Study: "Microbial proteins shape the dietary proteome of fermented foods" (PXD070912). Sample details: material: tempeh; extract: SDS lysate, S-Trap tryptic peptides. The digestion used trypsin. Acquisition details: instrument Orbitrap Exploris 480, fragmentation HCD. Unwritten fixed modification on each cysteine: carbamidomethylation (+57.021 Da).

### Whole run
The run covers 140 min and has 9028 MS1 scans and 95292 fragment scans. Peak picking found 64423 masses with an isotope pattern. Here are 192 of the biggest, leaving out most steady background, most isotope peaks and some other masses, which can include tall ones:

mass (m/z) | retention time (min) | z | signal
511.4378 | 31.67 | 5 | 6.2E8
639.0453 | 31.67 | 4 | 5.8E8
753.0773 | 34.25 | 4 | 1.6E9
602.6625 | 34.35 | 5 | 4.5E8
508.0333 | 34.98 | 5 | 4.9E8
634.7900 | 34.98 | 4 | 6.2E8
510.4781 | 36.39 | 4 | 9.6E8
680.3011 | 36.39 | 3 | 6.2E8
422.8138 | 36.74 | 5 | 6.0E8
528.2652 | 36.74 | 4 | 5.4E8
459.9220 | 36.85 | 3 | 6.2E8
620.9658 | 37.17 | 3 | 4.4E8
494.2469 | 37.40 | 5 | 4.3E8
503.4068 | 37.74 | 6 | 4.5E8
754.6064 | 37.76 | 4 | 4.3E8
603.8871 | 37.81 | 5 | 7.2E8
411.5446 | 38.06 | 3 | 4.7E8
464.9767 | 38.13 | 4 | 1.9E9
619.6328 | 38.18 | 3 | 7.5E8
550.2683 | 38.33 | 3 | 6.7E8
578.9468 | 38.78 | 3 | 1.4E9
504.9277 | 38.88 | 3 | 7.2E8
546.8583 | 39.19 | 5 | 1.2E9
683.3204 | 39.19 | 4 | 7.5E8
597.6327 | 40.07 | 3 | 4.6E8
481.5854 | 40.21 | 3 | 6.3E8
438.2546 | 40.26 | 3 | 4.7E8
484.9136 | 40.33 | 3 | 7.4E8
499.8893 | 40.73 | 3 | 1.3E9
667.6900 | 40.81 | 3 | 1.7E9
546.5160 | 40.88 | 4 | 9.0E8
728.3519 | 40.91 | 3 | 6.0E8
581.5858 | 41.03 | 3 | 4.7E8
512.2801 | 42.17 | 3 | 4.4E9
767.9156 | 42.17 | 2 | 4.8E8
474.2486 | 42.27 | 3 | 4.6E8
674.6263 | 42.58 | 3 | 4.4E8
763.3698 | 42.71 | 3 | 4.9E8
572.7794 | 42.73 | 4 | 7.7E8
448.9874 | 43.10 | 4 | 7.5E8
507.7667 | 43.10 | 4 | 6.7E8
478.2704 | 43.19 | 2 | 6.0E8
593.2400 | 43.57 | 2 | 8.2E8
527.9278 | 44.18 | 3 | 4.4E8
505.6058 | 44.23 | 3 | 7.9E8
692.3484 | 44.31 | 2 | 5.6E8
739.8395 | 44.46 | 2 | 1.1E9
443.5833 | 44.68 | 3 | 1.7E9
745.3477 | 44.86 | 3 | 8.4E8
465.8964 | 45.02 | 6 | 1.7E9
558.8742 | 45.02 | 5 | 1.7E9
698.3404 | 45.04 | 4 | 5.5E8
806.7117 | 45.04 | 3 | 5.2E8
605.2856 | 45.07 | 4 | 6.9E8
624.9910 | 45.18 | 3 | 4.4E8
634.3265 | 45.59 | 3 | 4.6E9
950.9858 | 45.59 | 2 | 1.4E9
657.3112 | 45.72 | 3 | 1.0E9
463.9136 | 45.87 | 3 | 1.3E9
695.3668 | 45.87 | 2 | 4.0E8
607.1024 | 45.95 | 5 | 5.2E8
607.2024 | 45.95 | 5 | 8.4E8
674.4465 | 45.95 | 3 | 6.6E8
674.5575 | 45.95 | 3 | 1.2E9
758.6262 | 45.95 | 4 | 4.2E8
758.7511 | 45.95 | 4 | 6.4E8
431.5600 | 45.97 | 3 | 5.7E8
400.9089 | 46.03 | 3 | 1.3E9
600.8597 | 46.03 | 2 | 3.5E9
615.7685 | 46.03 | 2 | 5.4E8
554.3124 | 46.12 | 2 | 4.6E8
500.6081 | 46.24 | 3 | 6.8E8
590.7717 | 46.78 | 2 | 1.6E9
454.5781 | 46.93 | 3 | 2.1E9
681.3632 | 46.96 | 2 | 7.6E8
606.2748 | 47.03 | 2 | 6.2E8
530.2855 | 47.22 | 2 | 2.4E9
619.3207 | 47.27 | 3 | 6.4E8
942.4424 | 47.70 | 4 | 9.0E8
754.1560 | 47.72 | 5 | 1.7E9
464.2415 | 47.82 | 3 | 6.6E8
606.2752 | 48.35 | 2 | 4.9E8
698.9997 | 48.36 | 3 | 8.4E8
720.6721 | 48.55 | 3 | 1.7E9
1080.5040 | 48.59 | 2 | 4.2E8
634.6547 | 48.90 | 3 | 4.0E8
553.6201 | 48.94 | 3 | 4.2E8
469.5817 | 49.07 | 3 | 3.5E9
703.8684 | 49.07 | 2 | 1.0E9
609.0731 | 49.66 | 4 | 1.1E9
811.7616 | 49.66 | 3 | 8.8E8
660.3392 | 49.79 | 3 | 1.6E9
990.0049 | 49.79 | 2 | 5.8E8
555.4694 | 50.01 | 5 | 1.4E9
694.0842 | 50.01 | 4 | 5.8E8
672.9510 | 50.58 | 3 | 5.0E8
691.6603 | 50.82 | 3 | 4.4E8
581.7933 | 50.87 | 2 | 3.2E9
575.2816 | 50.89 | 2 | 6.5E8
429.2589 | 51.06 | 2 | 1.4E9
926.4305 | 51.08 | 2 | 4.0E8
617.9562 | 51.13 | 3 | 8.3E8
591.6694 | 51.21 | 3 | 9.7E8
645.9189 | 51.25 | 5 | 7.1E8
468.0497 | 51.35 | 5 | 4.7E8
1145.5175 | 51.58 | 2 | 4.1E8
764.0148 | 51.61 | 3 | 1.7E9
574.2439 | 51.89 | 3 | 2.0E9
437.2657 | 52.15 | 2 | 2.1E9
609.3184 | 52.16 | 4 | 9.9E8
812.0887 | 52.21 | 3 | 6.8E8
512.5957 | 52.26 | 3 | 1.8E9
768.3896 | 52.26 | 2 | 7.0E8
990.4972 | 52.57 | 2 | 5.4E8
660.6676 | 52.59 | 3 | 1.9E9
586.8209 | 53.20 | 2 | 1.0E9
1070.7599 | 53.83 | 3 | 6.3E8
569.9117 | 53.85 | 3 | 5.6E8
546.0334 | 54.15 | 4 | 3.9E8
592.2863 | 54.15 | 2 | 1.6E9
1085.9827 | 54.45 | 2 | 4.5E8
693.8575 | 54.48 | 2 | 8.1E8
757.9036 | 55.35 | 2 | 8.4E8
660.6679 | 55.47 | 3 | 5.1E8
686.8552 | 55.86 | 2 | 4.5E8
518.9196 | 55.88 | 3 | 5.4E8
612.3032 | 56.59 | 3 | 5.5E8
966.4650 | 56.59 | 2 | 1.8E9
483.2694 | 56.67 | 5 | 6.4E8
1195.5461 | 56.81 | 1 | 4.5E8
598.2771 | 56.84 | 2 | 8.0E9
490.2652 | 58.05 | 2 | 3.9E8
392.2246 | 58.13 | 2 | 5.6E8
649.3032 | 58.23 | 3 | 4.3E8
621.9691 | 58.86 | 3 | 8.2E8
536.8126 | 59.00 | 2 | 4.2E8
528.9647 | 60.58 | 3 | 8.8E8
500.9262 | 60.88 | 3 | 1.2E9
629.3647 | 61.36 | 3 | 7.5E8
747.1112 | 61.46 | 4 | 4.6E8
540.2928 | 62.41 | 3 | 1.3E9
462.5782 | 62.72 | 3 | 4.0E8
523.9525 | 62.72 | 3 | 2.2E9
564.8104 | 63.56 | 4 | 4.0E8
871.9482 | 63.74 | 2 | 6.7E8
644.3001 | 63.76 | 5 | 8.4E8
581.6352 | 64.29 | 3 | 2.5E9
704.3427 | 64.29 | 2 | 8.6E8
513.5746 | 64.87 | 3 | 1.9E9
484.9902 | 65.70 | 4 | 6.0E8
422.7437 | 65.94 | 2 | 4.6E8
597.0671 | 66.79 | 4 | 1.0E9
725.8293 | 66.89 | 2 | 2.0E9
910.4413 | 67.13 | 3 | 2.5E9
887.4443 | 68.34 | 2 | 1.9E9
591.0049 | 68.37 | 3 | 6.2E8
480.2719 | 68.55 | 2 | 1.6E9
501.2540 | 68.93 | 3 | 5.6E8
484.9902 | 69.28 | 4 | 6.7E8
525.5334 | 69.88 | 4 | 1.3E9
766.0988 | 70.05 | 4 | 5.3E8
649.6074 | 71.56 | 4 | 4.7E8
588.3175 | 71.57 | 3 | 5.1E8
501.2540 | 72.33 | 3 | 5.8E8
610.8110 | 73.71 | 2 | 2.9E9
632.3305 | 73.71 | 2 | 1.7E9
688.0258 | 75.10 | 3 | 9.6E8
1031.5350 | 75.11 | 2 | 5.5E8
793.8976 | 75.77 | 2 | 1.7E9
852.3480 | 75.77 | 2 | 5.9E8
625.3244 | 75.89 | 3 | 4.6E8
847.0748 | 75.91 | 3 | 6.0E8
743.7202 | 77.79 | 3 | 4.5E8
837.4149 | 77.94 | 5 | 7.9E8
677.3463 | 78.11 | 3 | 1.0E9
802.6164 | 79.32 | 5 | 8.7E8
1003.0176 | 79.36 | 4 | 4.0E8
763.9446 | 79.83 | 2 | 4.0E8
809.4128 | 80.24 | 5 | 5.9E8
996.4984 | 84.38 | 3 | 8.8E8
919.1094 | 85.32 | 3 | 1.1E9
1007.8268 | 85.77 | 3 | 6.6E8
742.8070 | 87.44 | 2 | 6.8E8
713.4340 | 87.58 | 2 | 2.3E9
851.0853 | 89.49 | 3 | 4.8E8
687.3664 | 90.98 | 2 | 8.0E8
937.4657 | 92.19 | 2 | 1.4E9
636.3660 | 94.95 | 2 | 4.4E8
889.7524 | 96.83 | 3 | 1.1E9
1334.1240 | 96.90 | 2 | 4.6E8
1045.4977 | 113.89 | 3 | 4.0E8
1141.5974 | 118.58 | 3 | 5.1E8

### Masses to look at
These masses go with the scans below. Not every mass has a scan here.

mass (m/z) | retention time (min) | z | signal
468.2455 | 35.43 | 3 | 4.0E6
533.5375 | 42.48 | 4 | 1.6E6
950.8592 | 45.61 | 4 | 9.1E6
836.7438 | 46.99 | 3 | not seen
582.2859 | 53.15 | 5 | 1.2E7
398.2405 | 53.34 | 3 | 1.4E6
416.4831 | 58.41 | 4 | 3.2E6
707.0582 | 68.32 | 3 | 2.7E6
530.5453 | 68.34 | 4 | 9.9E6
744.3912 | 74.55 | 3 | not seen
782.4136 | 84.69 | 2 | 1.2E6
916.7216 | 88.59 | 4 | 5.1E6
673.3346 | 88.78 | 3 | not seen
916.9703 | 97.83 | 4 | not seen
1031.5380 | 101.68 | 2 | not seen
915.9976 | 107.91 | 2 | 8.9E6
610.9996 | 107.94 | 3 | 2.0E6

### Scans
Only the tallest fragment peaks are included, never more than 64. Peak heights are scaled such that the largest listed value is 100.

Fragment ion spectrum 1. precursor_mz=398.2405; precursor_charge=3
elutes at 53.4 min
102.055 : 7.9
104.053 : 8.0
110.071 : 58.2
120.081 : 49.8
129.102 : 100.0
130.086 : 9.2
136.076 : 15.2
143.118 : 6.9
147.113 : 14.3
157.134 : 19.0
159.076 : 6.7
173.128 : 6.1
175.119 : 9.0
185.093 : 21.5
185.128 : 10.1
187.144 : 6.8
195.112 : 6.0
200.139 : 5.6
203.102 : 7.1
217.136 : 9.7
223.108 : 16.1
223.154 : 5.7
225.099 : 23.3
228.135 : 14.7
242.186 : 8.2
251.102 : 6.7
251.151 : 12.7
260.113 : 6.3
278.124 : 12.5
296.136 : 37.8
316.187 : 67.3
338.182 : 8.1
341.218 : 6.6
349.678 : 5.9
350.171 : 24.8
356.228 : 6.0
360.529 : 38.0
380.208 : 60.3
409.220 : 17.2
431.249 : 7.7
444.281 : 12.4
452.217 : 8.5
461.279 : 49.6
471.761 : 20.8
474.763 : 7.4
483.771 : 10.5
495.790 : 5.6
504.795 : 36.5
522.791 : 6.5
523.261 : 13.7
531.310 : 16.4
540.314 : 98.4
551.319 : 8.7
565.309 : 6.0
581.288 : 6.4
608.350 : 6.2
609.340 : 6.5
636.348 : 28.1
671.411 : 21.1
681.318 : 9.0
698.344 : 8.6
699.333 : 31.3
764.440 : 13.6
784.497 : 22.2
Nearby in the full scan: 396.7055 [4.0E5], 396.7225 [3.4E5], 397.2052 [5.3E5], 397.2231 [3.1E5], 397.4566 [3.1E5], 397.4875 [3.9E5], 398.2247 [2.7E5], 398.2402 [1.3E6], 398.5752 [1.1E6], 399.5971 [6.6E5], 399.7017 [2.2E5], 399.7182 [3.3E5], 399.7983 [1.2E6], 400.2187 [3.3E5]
What each peak is: {"y(3)": 316.187, "y(4)": 444.281, "y(6)": 671.411, "y(7)": 784.497, "y(8)^2+": 461.279, "y(9)^2+": 504.795, "y(10)^2+": 540.314, "b(2)": 185.128, "b(4)": 409.220, "b(6)": 636.348, "b(10)^2+": 531.310, "y(9)-H2O^2+": 495.790, "b(10)-NH3^2+": 522.791, "a(2)": 157.134, "a(6)": 608.350, "ASH-H2O internal": 278.124, "ASH internal": 296.136, "SHL internal": 338.182, "LNL internal": 341.218, "NLK internal": 356.228, "imm(H)": 110.071}
Proposed peptide: IASHLNLKPSI (almost certain)

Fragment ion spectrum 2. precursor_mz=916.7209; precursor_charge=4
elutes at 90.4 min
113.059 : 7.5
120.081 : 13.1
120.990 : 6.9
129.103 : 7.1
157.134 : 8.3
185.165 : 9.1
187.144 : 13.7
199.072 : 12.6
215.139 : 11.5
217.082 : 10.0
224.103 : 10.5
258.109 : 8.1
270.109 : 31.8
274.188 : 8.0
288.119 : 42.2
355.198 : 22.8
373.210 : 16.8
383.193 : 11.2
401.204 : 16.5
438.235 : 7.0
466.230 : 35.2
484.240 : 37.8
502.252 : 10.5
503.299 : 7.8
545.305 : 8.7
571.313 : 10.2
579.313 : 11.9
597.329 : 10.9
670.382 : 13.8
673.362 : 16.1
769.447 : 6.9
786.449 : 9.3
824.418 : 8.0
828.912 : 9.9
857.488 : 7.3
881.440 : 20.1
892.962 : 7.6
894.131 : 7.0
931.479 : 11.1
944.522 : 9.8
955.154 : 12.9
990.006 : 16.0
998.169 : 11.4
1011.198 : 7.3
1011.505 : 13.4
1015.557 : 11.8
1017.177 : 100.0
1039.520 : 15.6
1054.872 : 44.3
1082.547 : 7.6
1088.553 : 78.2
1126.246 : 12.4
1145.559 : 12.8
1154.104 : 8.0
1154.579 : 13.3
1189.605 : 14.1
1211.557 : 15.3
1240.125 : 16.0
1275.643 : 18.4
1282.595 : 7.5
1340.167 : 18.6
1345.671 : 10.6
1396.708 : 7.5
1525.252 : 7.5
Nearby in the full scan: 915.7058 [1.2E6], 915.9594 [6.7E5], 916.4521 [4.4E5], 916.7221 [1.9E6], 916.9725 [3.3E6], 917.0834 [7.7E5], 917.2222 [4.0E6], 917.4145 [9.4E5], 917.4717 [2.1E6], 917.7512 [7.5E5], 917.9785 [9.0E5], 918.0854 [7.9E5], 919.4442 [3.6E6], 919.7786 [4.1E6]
What each peak is: {"y(2)": 274.188, "y(5)": 545.305, "y(6)": 673.362, "y(7)": 786.449, "y(8)": 857.488, "y(9)": 944.522, "y(10)": 1015.557, "y(13)": 1345.671, "y(16)^2+": 828.912, "y(17)^2+": 892.962, "y(19)^2+": 990.006, "y(20)^2+": 1039.520, "y(22)^2+": 1154.104, "y(23)^2+": 1189.605, "y(24)^2+": 1240.125, "y(25)^2+": 1275.643, "y(26)^2+": 1340.167, "y(27)^2+": 1396.708, "y(27)^3+": 931.479, "y(28)^3+": 955.154, "y(29)^3+": 998.169, "y(30)^2+": 1525.252, "y(30)^3+": 1017.177, "y(31)^3+": 1054.872, "y(32)^3+": 1088.553, "y(33)^3+": 1126.246, "b(2)": 217.082, "b(3)": 288.119, "b(4)": 401.204, "b(5)": 502.252, "y(22)-NH3^2+": 1145.559, "b(2)-H2O": 199.072, "b(3)-H2O": 270.109, "b(4)-H2O": 383.193, "b(5)-H2O": 484.240, "b(6)-H2O": 597.329, "a(4)": 373.210, "IT-CO internal": 187.144, "IT internal": 215.139, "GEA internal": 258.109}
Proposed peptide: ESAITIGEALEATAQTVGHKPVDQSDASAIQAAEVR (almost certain)

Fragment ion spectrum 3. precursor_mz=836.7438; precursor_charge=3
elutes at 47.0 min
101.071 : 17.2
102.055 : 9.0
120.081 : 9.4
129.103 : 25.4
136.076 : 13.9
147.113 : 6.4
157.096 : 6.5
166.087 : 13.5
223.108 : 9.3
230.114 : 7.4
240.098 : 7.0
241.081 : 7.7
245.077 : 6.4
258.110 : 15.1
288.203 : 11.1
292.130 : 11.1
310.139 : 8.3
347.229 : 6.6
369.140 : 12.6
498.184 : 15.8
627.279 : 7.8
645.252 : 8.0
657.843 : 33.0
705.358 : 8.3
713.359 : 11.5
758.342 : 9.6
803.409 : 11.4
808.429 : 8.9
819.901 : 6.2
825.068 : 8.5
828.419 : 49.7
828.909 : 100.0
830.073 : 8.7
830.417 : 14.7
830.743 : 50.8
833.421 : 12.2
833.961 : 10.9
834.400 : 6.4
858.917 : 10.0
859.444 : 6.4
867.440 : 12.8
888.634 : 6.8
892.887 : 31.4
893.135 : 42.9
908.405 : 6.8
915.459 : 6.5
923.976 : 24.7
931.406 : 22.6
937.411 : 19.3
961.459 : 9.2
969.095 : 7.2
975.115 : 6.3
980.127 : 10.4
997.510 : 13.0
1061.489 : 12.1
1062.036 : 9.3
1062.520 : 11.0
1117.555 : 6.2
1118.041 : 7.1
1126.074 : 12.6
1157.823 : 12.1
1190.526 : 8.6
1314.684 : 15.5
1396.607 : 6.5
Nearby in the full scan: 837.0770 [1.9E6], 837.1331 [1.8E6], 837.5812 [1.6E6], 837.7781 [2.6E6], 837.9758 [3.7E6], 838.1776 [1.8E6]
What each peak is: {"y(1)": 147.113, "y(7)": 705.358, "y(8)": 833.421, "y(9)": 961.459, "y(12)": 1314.684, "y(12)^2+": 657.843, "y(14)^2+": 803.409, "y(15)^2+": 867.440, "y(16)^2+": 923.976, "y(17)^2+": 997.510, "y(18)^2+": 1062.036, "y(19)^2+": 1126.074, "b(2)": 258.110, "y(1)-H2O": 129.103, "y(13)-NH3^2+": 713.359, "y(15)-NH3^2+": 858.917, "y(16)-NH3^2+": 915.459, "y(19)-NH3^2+": 1117.555, "b(2)-H2O": 240.098, "b(2)-NH3": 241.081, "b(3)-NH3": 369.140, "b(4)-NH3": 498.184, "b(5)-NH3": 645.252, "b(6)-NH3": 758.342, "a(1)": 101.071, "a(2)": 230.114, "prec-H2O^3+": 830.743, "QY internal": 292.130, "imm(E)": 102.055, "imm(F)": 120.081, "imm(Y)": 136.076}
Proposed peptide: QEQEFLQYQPQKQQGGTQSQK (almost certain)

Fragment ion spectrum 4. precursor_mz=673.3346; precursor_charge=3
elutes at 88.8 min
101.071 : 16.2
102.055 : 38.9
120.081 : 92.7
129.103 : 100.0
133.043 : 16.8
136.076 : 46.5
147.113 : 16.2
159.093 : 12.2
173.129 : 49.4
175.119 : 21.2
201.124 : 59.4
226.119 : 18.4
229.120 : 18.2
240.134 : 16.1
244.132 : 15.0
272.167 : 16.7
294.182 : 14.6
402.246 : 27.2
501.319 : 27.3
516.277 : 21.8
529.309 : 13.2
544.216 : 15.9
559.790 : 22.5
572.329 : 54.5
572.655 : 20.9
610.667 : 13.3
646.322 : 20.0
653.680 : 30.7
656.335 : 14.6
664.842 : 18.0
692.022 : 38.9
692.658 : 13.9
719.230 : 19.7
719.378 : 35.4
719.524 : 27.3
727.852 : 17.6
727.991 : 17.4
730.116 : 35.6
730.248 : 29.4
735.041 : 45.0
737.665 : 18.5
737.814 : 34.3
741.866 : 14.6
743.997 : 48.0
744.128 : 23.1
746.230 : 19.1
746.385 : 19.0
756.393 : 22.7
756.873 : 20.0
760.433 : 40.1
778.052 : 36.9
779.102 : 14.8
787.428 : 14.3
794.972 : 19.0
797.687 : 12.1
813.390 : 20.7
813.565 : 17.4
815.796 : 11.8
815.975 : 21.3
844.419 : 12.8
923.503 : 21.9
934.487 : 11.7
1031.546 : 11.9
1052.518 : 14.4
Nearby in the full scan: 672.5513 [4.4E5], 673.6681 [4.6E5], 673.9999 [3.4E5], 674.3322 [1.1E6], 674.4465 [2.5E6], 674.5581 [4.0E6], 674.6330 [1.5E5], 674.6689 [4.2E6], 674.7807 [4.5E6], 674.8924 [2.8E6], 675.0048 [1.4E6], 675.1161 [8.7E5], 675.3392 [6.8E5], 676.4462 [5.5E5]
What each peak is: {"y(1)": 175.119, "y(4)": 402.246, "y(5)": 501.319, "y(8)": 760.433, "y(9)": 923.503, "y(14)^2+": 756.873, "b(2)": 201.124, "a(2)": 173.129, "imm(Q)": 101.071, "imm(F)": 120.081, "imm(C(cam))": 133.043, "imm(Y)": 136.076}
Proposed peptide: SLASFPQGCFYSTAVGGLR (highly likely)

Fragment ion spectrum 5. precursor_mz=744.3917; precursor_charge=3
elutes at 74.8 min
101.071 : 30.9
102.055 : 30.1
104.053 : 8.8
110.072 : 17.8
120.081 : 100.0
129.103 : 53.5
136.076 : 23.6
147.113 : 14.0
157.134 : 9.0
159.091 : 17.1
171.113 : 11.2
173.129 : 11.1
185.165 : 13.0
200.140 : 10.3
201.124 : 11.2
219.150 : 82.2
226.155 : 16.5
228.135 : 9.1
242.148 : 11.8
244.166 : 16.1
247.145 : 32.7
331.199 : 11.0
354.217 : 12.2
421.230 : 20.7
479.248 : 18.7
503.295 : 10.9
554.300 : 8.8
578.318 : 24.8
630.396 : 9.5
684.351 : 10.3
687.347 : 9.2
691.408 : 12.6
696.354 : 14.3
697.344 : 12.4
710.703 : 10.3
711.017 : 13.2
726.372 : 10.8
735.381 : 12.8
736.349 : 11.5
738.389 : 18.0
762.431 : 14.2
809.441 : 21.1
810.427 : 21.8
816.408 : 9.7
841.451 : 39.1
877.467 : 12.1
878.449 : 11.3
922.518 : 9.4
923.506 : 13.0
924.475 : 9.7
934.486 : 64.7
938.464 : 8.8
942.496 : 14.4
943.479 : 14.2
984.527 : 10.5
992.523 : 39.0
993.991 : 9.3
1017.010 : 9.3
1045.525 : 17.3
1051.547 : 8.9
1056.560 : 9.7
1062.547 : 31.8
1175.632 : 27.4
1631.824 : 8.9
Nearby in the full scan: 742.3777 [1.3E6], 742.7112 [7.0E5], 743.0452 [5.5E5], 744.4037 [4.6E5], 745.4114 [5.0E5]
What each peak is: {"y(1)": 147.113, "y(5)": 479.248, "y(6)": 578.318, "y(7)": 691.408, "y(8)": 762.431, "y(9)": 877.467, "y(10)": 934.486, "y(11)": 1062.547, "y(12)": 1175.632, "y(16)": 1631.824, "b(2)": 247.145, "b(8)": 943.479, "b(9)": 1056.560, "b(13)^2+": 735.381, "y(1)-H2O": 129.103, "y(11)-NH3": 1045.525, "y(19)-NH3^2+": 984.527, "b(4)-NH3^2+": 228.135, "b(13)-H2O^2+": 726.372, "a(2)": 219.150, "prec-H2O^3+": 738.389, "VT-CO internal": 173.129, "VT internal": 201.124, "PK internal": 226.155, "PKQ internal": 354.217, "imm(Q)": 101.071, "imm(M)": 104.053, "imm(F)": 120.081}
Proposed peptide: FVPKQPN[Deamidated]MILQGDAIVTSSGK (more likely than not)

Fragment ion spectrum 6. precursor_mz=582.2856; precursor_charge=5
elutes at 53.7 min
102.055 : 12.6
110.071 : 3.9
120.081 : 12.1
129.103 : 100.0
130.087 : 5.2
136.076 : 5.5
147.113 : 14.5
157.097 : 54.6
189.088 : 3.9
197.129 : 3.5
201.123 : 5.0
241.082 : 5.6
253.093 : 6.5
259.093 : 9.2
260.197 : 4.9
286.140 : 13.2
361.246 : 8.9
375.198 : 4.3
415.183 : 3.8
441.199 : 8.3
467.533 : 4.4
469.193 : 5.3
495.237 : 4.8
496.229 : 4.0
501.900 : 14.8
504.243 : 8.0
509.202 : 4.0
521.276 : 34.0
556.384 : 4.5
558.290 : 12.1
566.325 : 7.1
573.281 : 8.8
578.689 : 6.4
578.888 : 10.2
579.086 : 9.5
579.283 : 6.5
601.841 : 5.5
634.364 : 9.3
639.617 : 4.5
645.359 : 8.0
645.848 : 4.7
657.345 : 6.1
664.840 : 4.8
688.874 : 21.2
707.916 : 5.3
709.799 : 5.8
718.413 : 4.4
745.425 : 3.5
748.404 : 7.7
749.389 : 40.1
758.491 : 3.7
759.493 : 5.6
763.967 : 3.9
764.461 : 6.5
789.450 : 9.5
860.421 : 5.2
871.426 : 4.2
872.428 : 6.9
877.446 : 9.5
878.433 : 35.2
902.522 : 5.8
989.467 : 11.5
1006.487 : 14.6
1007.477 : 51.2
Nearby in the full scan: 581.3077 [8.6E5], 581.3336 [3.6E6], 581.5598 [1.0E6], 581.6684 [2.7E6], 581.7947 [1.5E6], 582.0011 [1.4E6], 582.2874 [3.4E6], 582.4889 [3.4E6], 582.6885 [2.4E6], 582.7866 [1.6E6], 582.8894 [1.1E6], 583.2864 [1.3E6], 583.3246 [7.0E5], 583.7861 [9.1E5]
What each peak is: {"y(1)": 147.113, "y(7)": 718.413, "y(8)": 789.450, "y(9)": 902.522, "y(12)^2+": 566.325, "y(13)^2+": 601.841, "y(14)^2+": 645.359, "y(15)^2+": 688.874, "y(16)^2+": 745.425, "b(2)": 253.093, "b(13)^2+": 709.799, "y(1)-H2O": 129.103, "y(1)-NH3": 130.087, "y(2)-NH3": 201.123, "prec-H2O^5+": 578.689, "prec-NH3^5+": 578.888, "imm(E)": 102.055, "imm(H)": 110.071, "prec-NH3^5+ isotope": 579.086, "prec-NH3^5+ 2nd isotope": 579.283}
Proposed peptide: DHDENTHGEKPSAISSAASAIADKAVSAK (highly likely)

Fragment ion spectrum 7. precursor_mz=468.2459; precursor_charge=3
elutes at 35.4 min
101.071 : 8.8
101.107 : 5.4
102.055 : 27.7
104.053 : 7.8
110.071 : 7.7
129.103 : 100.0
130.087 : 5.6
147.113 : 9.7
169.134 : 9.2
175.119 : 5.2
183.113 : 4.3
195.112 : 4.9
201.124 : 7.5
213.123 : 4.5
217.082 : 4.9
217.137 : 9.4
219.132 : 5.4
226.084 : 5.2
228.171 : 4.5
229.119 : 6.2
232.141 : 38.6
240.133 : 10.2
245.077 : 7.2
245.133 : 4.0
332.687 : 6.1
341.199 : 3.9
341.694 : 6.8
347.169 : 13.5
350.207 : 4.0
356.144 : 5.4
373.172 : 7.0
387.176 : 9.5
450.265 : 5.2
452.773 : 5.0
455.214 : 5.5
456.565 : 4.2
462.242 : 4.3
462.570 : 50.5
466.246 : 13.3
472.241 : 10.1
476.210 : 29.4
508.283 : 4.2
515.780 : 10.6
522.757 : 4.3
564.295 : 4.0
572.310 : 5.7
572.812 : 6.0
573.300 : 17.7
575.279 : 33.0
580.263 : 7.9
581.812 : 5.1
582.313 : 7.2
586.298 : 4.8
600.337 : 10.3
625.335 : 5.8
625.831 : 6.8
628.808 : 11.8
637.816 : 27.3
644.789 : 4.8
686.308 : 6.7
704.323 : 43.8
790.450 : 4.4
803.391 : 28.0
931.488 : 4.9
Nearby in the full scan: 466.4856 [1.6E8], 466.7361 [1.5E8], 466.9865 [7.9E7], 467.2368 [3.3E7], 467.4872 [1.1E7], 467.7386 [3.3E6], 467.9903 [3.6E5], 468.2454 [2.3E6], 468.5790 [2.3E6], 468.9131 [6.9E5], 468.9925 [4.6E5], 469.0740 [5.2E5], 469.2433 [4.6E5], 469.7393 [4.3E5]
What each peak is: {"y(1)": 175.119, "y(2)": 232.141, "y(3)": 347.169, "y(4)": 476.210, "y(5)": 575.279, "y(6)": 704.323, "y(7)": 803.391, "y(8)": 931.488, "y(8)^2+": 466.246, "y(9)^2+": 515.780, "y(10)^2+": 573.300, "y(11)^2+": 637.816, "b(3)": 373.172, "b(4)": 472.241, "b(5)": 600.337, "b(6)^2+": 350.207, "b(10)^2+": 586.298, "y(6)-H2O": 686.308, "y(10)-H2O^2+": 564.295, "y(11)-H2O^2+": 628.808, "b(2)-H2O": 240.133, "b(3)-NH3": 356.144, "b(4)-NH3": 455.214, "b(6)-H2O^2+": 341.199, "b(6)-NH3^2+": 341.694, "a(1)": 101.107, "prec-H2O^3+": 462.242, "prec-NH3^3+": 462.570, "VE-CO internal": 201.124, "ED-CO internal": 217.082, "VK internal": 228.171, "VE internal": 229.119, "ED internal": 245.077, "imm(E)": 102.055}
Proposed peptide: KEDVKVEVEDGR (almost certain)

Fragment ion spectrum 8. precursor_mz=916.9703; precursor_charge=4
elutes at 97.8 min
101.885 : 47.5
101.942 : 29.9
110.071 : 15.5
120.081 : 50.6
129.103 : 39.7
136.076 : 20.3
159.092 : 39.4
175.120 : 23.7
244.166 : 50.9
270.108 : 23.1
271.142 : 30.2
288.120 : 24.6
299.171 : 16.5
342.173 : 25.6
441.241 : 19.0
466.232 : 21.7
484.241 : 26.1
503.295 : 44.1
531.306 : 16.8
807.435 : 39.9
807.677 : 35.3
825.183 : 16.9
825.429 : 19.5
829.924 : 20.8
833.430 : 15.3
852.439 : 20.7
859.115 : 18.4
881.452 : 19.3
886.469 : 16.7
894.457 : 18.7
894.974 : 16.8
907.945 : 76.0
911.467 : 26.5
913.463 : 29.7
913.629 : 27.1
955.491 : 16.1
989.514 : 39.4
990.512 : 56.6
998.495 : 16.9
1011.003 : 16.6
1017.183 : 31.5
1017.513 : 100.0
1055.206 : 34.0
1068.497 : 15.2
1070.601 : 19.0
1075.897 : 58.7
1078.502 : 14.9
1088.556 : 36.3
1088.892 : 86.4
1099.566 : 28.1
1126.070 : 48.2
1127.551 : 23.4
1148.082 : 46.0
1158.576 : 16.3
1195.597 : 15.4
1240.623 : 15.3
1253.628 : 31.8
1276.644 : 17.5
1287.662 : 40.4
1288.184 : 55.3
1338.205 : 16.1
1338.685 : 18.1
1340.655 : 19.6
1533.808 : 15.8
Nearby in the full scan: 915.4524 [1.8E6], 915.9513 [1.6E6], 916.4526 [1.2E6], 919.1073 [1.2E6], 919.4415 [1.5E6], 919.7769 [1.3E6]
What each peak is: {"y(1)": 175.120, "y(30)^3+": 1017.183, "y(32)^3+": 1088.556, "b(3)": 288.120, "b(3)-H2O": 270.108, "b(5)-H2O": 484.241, "imm(H)": 110.071, "y(30)^3+ isotope": 1017.513, "y(32)^3+ isotope": 1088.892}
Proposed peptide: ESAITIGEALEATAQTVGHKPVDQSDASAIQAAEVR as its M+1 isotope (less likely); ESAITIGEALEATAQTVGHKPVDQ[Deamidated]SDASAIQAAEVR (less likely); ESAITIGEALEATAQTVGHKPVDQSDASAIQ[Deamidated]AAEVR (less likely)

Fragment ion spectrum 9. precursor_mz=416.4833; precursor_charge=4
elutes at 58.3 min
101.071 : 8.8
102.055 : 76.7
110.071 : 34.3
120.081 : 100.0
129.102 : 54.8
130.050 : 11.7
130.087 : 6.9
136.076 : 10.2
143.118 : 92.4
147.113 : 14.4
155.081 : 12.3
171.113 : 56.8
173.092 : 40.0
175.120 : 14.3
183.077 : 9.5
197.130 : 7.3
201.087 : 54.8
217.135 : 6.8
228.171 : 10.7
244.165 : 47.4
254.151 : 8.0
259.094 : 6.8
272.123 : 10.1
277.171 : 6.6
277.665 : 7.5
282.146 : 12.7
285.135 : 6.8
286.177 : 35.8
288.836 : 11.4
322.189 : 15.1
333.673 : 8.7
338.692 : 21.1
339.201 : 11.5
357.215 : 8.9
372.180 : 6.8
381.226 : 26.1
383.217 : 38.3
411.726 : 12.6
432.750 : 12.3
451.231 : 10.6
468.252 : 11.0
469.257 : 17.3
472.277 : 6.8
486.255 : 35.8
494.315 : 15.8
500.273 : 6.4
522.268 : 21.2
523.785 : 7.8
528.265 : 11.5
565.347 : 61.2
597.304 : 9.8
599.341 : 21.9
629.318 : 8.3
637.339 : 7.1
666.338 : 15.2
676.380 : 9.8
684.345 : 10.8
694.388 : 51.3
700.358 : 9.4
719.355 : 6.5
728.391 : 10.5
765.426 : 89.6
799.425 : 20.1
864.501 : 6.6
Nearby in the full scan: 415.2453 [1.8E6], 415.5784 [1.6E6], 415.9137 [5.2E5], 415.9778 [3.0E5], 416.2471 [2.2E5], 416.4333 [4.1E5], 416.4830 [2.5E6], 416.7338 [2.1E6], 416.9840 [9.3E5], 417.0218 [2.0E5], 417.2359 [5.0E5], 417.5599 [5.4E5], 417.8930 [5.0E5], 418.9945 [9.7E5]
What each peak is: {"y(1)": 147.113, "y(2)": 244.165, "y(3)": 381.226, "y(4)": 494.315, "y(5)": 565.347, "y(6)": 694.388, "y(7)": 765.426, "y(7)^2+": 383.217, "y(8)": 864.501, "y(8)^2+": 432.750, "y(8)^3+": 288.836, "b(2)": 228.171, "b(3)": 357.215, "b(4)": 486.255, "b(5)": 599.341, "b(6)": 728.391, "b(7)": 799.425, "y(1)-H2O": 129.102, "y(1)-NH3": 130.087, "y(6)-H2O": 676.380, "y(6)-H2O^2+": 338.692, "y(10)-H2O^2+": 523.785, "b(3)-H2O": 339.201, "b(4)-H2O": 468.252, "AV-CO internal": 143.118, "AV internal": 171.113, "EA-CO internal": 173.092, "EA-H2O internal": 183.077, "EA internal": 201.087, "EE internal": 259.094, "AEA internal": 272.123, "AIH internal": 322.189, "EEI internal": 372.180, "EAIH internal": 451.231, "KEEI internal": 500.273, "imm(E)": 102.055, "imm(H)": 110.071}
Proposed peptide: VKEEIEAVAEAIHPK (almost certain)

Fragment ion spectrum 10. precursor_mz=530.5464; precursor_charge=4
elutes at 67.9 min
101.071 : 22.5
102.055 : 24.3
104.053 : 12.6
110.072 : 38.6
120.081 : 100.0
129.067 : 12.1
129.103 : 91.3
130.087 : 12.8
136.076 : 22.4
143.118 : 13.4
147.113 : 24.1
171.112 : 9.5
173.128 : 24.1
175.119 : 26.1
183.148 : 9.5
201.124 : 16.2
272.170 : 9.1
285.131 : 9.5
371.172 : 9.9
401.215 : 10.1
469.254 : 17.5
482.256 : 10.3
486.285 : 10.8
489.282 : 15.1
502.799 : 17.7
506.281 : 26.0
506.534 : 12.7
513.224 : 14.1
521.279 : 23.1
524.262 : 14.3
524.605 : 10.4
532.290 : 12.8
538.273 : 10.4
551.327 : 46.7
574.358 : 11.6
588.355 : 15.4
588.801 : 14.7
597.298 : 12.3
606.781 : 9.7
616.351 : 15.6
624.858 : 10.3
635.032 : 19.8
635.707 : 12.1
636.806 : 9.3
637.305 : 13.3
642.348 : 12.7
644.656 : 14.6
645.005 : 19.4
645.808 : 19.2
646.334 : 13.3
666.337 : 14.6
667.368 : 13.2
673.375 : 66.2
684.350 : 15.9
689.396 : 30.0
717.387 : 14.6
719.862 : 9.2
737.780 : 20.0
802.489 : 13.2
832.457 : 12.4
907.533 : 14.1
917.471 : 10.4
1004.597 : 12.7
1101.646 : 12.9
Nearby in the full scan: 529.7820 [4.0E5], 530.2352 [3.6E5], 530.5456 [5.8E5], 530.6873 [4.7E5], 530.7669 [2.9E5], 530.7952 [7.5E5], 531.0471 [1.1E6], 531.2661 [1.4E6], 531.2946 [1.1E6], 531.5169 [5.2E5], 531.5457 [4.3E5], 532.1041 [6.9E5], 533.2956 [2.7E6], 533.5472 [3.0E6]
What each peak is: {"y(1)": 147.113, "y(5)": 574.358, "y(8)": 907.533, "y(9)": 1004.597, "y(9)^2+": 502.799, "y(10)": 1101.646, "y(10)^2+": 551.327, "y(11)^2+": 624.858, "y(17)^3+": 635.032, "y(18)^3+": 673.375, "y(1)-H2O": 129.103, "y(1)-NH3": 130.087, "y(11)-NH3^2+": 616.351, "b(12)-H2O^2+": 646.334, "imm(Q)": 101.071, "imm(E)": 102.055, "imm(H)": 110.072, "imm(F)": 120.081}
Proposed peptide: TDGEQVLKFPPPHVIQVSK (highly likely)

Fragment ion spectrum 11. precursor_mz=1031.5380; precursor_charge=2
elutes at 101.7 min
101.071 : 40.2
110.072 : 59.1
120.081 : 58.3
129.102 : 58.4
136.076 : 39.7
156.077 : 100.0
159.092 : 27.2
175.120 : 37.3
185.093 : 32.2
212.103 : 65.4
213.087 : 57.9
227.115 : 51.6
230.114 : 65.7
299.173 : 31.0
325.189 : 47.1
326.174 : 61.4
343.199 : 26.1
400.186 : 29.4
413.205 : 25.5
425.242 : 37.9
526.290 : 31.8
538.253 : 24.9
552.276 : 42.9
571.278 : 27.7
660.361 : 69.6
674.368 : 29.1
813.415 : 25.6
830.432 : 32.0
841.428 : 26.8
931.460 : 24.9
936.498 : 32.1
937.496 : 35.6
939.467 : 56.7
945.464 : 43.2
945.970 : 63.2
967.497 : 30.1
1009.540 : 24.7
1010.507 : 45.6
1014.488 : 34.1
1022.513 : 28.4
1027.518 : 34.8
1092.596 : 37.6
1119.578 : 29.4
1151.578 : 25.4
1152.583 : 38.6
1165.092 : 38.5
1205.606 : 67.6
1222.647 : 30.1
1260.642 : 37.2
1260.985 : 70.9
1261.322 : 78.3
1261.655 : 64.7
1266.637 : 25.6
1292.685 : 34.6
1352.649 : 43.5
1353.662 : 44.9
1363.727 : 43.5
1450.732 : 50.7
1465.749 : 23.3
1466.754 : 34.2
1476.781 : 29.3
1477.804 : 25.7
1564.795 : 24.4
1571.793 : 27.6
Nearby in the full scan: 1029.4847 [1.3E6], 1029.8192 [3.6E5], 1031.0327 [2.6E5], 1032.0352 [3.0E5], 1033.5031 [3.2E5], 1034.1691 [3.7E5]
What each peak is: {"y(6)": 660.361, "y(8)": 936.498, "y(10)": 1092.596, "y(12)": 1292.685, "y(13)": 1363.727, "y(14)": 1476.781, "b(4)": 400.186, "b(8)": 841.428, "y(1)-H2O": 129.102, "prec-H2O^2+": 1022.513, "imm(Y)": 136.076, "imm(W)": 159.092, "y(8) isotope": 937.496}
Proposed peptide: ADNVWLAAEGVYLPVTESK (highly likely)

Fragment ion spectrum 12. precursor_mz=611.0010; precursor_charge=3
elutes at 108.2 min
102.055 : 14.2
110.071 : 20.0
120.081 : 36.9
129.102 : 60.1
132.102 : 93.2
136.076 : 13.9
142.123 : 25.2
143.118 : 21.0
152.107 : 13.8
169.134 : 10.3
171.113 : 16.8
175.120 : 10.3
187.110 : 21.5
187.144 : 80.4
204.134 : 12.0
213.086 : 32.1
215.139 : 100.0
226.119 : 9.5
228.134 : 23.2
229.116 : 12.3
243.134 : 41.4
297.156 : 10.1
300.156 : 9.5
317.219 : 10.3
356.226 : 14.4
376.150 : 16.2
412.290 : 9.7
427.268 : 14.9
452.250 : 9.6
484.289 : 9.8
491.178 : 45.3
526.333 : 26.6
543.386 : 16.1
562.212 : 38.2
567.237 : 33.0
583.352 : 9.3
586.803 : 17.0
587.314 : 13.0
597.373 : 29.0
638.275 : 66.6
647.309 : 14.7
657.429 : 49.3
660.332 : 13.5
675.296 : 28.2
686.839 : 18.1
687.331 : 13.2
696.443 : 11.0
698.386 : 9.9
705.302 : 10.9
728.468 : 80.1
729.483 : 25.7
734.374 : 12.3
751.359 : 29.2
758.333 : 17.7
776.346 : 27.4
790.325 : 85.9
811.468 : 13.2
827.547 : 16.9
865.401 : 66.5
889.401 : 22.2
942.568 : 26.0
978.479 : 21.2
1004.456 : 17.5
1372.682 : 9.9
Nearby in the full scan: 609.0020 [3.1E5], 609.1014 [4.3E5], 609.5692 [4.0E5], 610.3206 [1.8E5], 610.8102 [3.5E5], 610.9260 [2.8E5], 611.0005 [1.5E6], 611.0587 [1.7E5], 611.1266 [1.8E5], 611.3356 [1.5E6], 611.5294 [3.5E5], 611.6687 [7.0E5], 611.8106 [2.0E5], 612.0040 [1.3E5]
What each peak is: {"y(1)": 132.102, "y(5)": 543.386, "y(6)": 657.429, "y(7)": 728.468, "y(9)": 942.568, "b(2)": 215.139, "b(6)": 705.302, "b(7)": 776.346, "b(9)": 1004.456, "y(7)-NH3^2+": 356.226, "b(7)-H2O": 758.333, "a(2)": 187.144, "DAL internal": 300.156, "PDY internal": 376.150, "KIGI internal": 412.290, "ANKI internal": 427.268, "PDYD internal": 491.178, "PDYDA internal": 562.212, "PDYDAL internal": 675.296, "imm(Y)": 136.076}
Proposed peptide: LTPDYDALDVANKIGII (almost certain)
Probably mixed in: ELINLATMCR (2+), giving y(1) 175.120, b(2) 243.134, y(4) 567.237, y(5) 638.275, y(6) 751.359, y(7) 865.401, y(8) 978.479

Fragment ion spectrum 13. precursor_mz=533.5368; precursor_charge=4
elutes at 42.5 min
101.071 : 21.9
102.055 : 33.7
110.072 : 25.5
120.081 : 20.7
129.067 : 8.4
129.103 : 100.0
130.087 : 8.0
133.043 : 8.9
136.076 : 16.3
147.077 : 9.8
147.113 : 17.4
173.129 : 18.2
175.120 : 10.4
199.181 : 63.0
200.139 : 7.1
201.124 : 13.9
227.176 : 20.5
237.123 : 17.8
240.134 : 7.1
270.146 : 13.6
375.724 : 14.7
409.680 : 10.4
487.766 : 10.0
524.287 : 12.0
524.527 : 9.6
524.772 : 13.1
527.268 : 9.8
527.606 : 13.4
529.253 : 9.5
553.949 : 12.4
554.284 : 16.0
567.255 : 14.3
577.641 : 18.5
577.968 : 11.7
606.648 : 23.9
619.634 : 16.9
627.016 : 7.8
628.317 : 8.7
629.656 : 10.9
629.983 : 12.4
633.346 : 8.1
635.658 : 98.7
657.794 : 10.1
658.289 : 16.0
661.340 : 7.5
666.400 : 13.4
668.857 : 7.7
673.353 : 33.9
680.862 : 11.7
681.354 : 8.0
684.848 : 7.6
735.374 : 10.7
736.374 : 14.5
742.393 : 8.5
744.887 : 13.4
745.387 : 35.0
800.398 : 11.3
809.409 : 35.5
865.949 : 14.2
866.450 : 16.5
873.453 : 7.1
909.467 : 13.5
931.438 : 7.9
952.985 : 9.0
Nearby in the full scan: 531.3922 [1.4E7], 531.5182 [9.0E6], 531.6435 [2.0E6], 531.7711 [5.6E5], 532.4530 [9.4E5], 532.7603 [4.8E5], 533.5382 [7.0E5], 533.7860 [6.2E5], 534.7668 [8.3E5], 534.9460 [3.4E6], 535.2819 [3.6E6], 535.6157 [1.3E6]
What each peak is: {"y(1)": 147.113, "y(7)": 745.387, "y(9)^2+": 487.766, "y(12)^2+": 680.862, "y(13)^2+": 744.887, "y(14)^2+": 809.409, "y(15)^2+": 865.949, "y(15)^3+": 577.641, "y(16)^2+": 909.467, "y(16)^3+": 606.648, "y(17)^2+": 952.985, "y(17)^3+": 635.658, "y(18)^3+": 673.353, "b(2)": 227.176, "y(1)-H2O": 129.103, "y(1)-NH3": 130.087, "y(2)-H2O": 200.139, "y(2)-NH3": 201.124, "y(13)-NH3^2+": 736.374, "y(14)-H2O^2+": 800.398, "a(2)": 199.181, "imm(Q)": 101.071, "imm(E)": 102.055, "y(15)^2+ isotope": 866.450}
Proposed peptide: ILSSIEQKEETKGNELNAK (almost certain)

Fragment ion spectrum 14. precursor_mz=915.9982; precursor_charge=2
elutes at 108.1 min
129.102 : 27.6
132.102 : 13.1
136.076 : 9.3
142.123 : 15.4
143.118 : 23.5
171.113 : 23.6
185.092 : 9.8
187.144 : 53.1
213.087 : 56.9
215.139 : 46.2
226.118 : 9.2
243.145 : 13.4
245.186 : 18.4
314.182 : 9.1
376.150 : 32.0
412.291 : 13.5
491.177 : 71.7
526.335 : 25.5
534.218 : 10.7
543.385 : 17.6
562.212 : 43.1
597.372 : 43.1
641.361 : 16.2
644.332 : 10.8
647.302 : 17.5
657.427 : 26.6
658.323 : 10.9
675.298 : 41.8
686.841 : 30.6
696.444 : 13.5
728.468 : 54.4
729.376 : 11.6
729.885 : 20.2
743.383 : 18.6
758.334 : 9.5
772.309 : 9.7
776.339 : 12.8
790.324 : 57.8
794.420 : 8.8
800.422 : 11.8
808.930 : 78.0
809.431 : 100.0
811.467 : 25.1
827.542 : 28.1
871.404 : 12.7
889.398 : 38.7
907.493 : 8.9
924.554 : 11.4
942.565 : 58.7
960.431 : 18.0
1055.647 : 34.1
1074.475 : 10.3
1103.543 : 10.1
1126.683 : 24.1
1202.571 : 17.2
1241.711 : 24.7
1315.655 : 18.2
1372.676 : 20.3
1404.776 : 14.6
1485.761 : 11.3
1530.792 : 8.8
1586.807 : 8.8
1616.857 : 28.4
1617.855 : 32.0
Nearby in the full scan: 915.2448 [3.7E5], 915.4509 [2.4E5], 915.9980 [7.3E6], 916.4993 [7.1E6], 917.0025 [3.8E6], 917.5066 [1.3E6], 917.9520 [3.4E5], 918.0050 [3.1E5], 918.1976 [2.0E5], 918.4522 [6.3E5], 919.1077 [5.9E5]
Same neutral mass as scan 12, in a different charge state and at about the same time. Recurring here: scan 12's b(2), b(7), y(1), y(5), y(6), y(7) and y(9).
What each peak is: {"y(1)": 132.102, "y(2)": 245.186, "y(5)": 543.385, "y(6)": 657.427, "y(7)": 728.468, "y(8)": 827.542, "y(9)": 942.565, "y(10)": 1055.647, "y(11)": 1126.683, "y(12)": 1241.711, "y(13)": 1404.776, "y(15)": 1616.857, "y(15)^2+": 808.930, "b(2)": 215.139, "b(7)": 776.339, "b(15)": 1586.807, "y(9)-H2O": 924.554, "y(15)-NH3^2+": 800.422, "b(7)-H2O": 758.334, "a(2)": 187.144, "prec-NH3^2+": 907.493, "ANK internal": 314.182, "PDY internal": 376.150, "KIGI internal": 412.291, "PDYD internal": 491.177, "PDYDA internal": 562.212, "PDYDAL internal": 675.298, "imm(Y)": 136.076, "y(15)^2+ isotope": 809.431, "y(15) isotope": 1617.855}
Proposed peptide: LTPDYDALDVANKIGII (almost certain)

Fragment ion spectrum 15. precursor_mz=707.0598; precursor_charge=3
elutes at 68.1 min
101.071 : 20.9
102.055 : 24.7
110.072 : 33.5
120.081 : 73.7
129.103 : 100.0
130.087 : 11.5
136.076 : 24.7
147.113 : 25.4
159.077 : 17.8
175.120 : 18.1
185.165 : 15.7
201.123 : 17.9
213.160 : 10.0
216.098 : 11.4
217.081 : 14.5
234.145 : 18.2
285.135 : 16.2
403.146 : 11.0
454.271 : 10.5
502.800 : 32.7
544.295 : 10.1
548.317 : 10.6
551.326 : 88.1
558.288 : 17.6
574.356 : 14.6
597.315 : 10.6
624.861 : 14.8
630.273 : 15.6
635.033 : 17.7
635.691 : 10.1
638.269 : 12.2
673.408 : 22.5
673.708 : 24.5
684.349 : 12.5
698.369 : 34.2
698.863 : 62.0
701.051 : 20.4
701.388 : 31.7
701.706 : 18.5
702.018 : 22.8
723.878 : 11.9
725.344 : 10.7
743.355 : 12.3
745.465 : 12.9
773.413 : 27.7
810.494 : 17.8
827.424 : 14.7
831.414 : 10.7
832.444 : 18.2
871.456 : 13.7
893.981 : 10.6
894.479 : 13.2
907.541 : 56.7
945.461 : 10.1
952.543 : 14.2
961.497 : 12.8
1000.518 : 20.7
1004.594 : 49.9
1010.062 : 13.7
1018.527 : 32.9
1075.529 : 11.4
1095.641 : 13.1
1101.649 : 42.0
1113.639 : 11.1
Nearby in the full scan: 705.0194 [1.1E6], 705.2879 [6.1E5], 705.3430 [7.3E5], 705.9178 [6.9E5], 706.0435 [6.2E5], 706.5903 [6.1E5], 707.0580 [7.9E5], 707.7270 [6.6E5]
Same neutral mass as scan 10, at another charge and at about the same time. Shared peaks include scan 10's y(5), y(8), y(9), y(9)^2+, y(10), y(10)^2+, y(11)^2+ and y(17)^3+.
What each peak is: {"y(1)": 147.113, "y(2)": 234.145, "y(5)": 574.356, "y(7)": 810.494, "y(8)": 907.541, "y(8)^2+": 454.271, "y(9)": 1004.594, "y(9)^2+": 502.800, "y(10)": 1101.649, "y(10)^2+": 551.326, "y(11)^2+": 624.861, "y(17)^3+": 635.033, "b(2)": 217.081, "b(4)": 403.146, "b(6)": 630.273, "b(7)": 743.355, "b(8)": 871.456, "b(9)": 1018.527, "b(10)^2+": 558.288, "b(13)^2+": 723.878, "b(14)^2+": 773.413, "b(16)^2+": 893.981, "y(1)-H2O": 129.103, "y(1)-NH3": 130.087, "b(7)-H2O": 725.344, "b(9)-H2O": 1000.518, "prec-H2O^3+": 701.051, "prec-NH3^3+": 701.388, "VL-CO internal": 185.165, "VL internal": 213.160, "imm(Q)": 101.071, "imm(E)": 102.055, "imm(H)": 110.072, "imm(F)": 120.081, "b(16)^2+ isotope": 894.479}
Proposed peptide: TDGEQVLKFPPPHVIQVSK (almost certain)

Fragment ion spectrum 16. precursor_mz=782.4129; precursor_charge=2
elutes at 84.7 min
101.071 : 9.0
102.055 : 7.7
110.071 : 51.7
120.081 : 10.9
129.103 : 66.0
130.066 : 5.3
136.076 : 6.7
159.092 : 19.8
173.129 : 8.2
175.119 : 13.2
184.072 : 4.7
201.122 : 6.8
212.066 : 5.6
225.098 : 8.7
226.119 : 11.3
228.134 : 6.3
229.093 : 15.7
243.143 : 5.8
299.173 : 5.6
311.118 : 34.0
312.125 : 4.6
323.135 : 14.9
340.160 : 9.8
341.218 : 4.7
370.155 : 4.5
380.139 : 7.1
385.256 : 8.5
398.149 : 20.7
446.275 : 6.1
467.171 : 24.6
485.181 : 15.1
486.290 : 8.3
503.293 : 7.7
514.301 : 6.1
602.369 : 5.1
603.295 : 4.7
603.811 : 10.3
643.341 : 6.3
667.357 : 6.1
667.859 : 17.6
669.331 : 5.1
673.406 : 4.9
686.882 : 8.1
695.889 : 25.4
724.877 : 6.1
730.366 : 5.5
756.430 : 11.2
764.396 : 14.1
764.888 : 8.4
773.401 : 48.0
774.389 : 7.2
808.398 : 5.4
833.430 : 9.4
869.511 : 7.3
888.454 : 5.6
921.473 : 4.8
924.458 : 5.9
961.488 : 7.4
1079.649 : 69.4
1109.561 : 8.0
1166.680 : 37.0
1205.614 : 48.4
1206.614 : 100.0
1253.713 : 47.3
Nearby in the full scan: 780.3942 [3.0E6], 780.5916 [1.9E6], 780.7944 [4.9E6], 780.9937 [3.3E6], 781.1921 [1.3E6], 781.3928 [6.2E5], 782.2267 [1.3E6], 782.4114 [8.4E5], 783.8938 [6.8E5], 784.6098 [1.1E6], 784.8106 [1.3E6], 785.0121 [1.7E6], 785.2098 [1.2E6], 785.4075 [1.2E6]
What each peak is: {"y(1)": 175.119, "y(3)": 385.256, "y(4)": 514.301, "y(5)": 643.341, "y(6)": 756.430, "y(7)": 869.511, "y(9)": 1079.649, "y(10)": 1166.680, "y(11)": 1253.713, "y(12)^2+": 695.889, "b(2)": 311.118, "b(3)": 398.149, "b(4)": 485.181, "b(7)": 808.398, "y(12)-H2O^2+": 686.882, "b(3)-H2O": 380.139, "b(4)-H2O": 467.171, "a(3)": 370.155, "HS internal": 225.098, "imm(E)": 102.055, "imm(H)": 110.071}
Proposed peptide: [Acetyl]-MHSSPLLLEEPIR (almost certain)

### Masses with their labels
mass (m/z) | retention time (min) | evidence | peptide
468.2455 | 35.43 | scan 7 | KEDVKVEVEDGR
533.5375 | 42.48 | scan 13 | ILSSIEQKEETKGNELNAK
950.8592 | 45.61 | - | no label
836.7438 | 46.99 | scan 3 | QEQEFLQYQPQKQQGGTQSQK
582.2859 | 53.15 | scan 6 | DHDENTHGEKPSAISSAASAIADKAVSAK
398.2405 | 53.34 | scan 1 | IASHLNLKPSI
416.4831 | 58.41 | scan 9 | VKEEIEAVAEAIHPK
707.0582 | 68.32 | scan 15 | TDGEQVLKFPPPHVIQVSK
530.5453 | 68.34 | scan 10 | TDGEQVLKFPPPHVIQVSK
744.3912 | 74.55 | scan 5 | FVPKQPN[Deamidated]MILQGDAIVTSSGK (uncertain)
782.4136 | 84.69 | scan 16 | [Acetyl]-MHSSPLLLEEPIR
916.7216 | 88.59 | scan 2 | ESAITIGEALEATAQTVGHKPVDQSDASAIQAAEVR
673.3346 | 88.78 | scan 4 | SLASFPQGCFYSTAVGGLR
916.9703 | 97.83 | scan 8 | ESAITIGEALEATAQTVGHKPVDQSDASAIQAAEVR as its M+1 isotope (only a guess)
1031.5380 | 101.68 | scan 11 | ADNVWLAAEGVYLPVTESK
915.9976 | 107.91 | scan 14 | LTPDYDALDVANKIGII
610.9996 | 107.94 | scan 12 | LTPDYDALDVANKIGII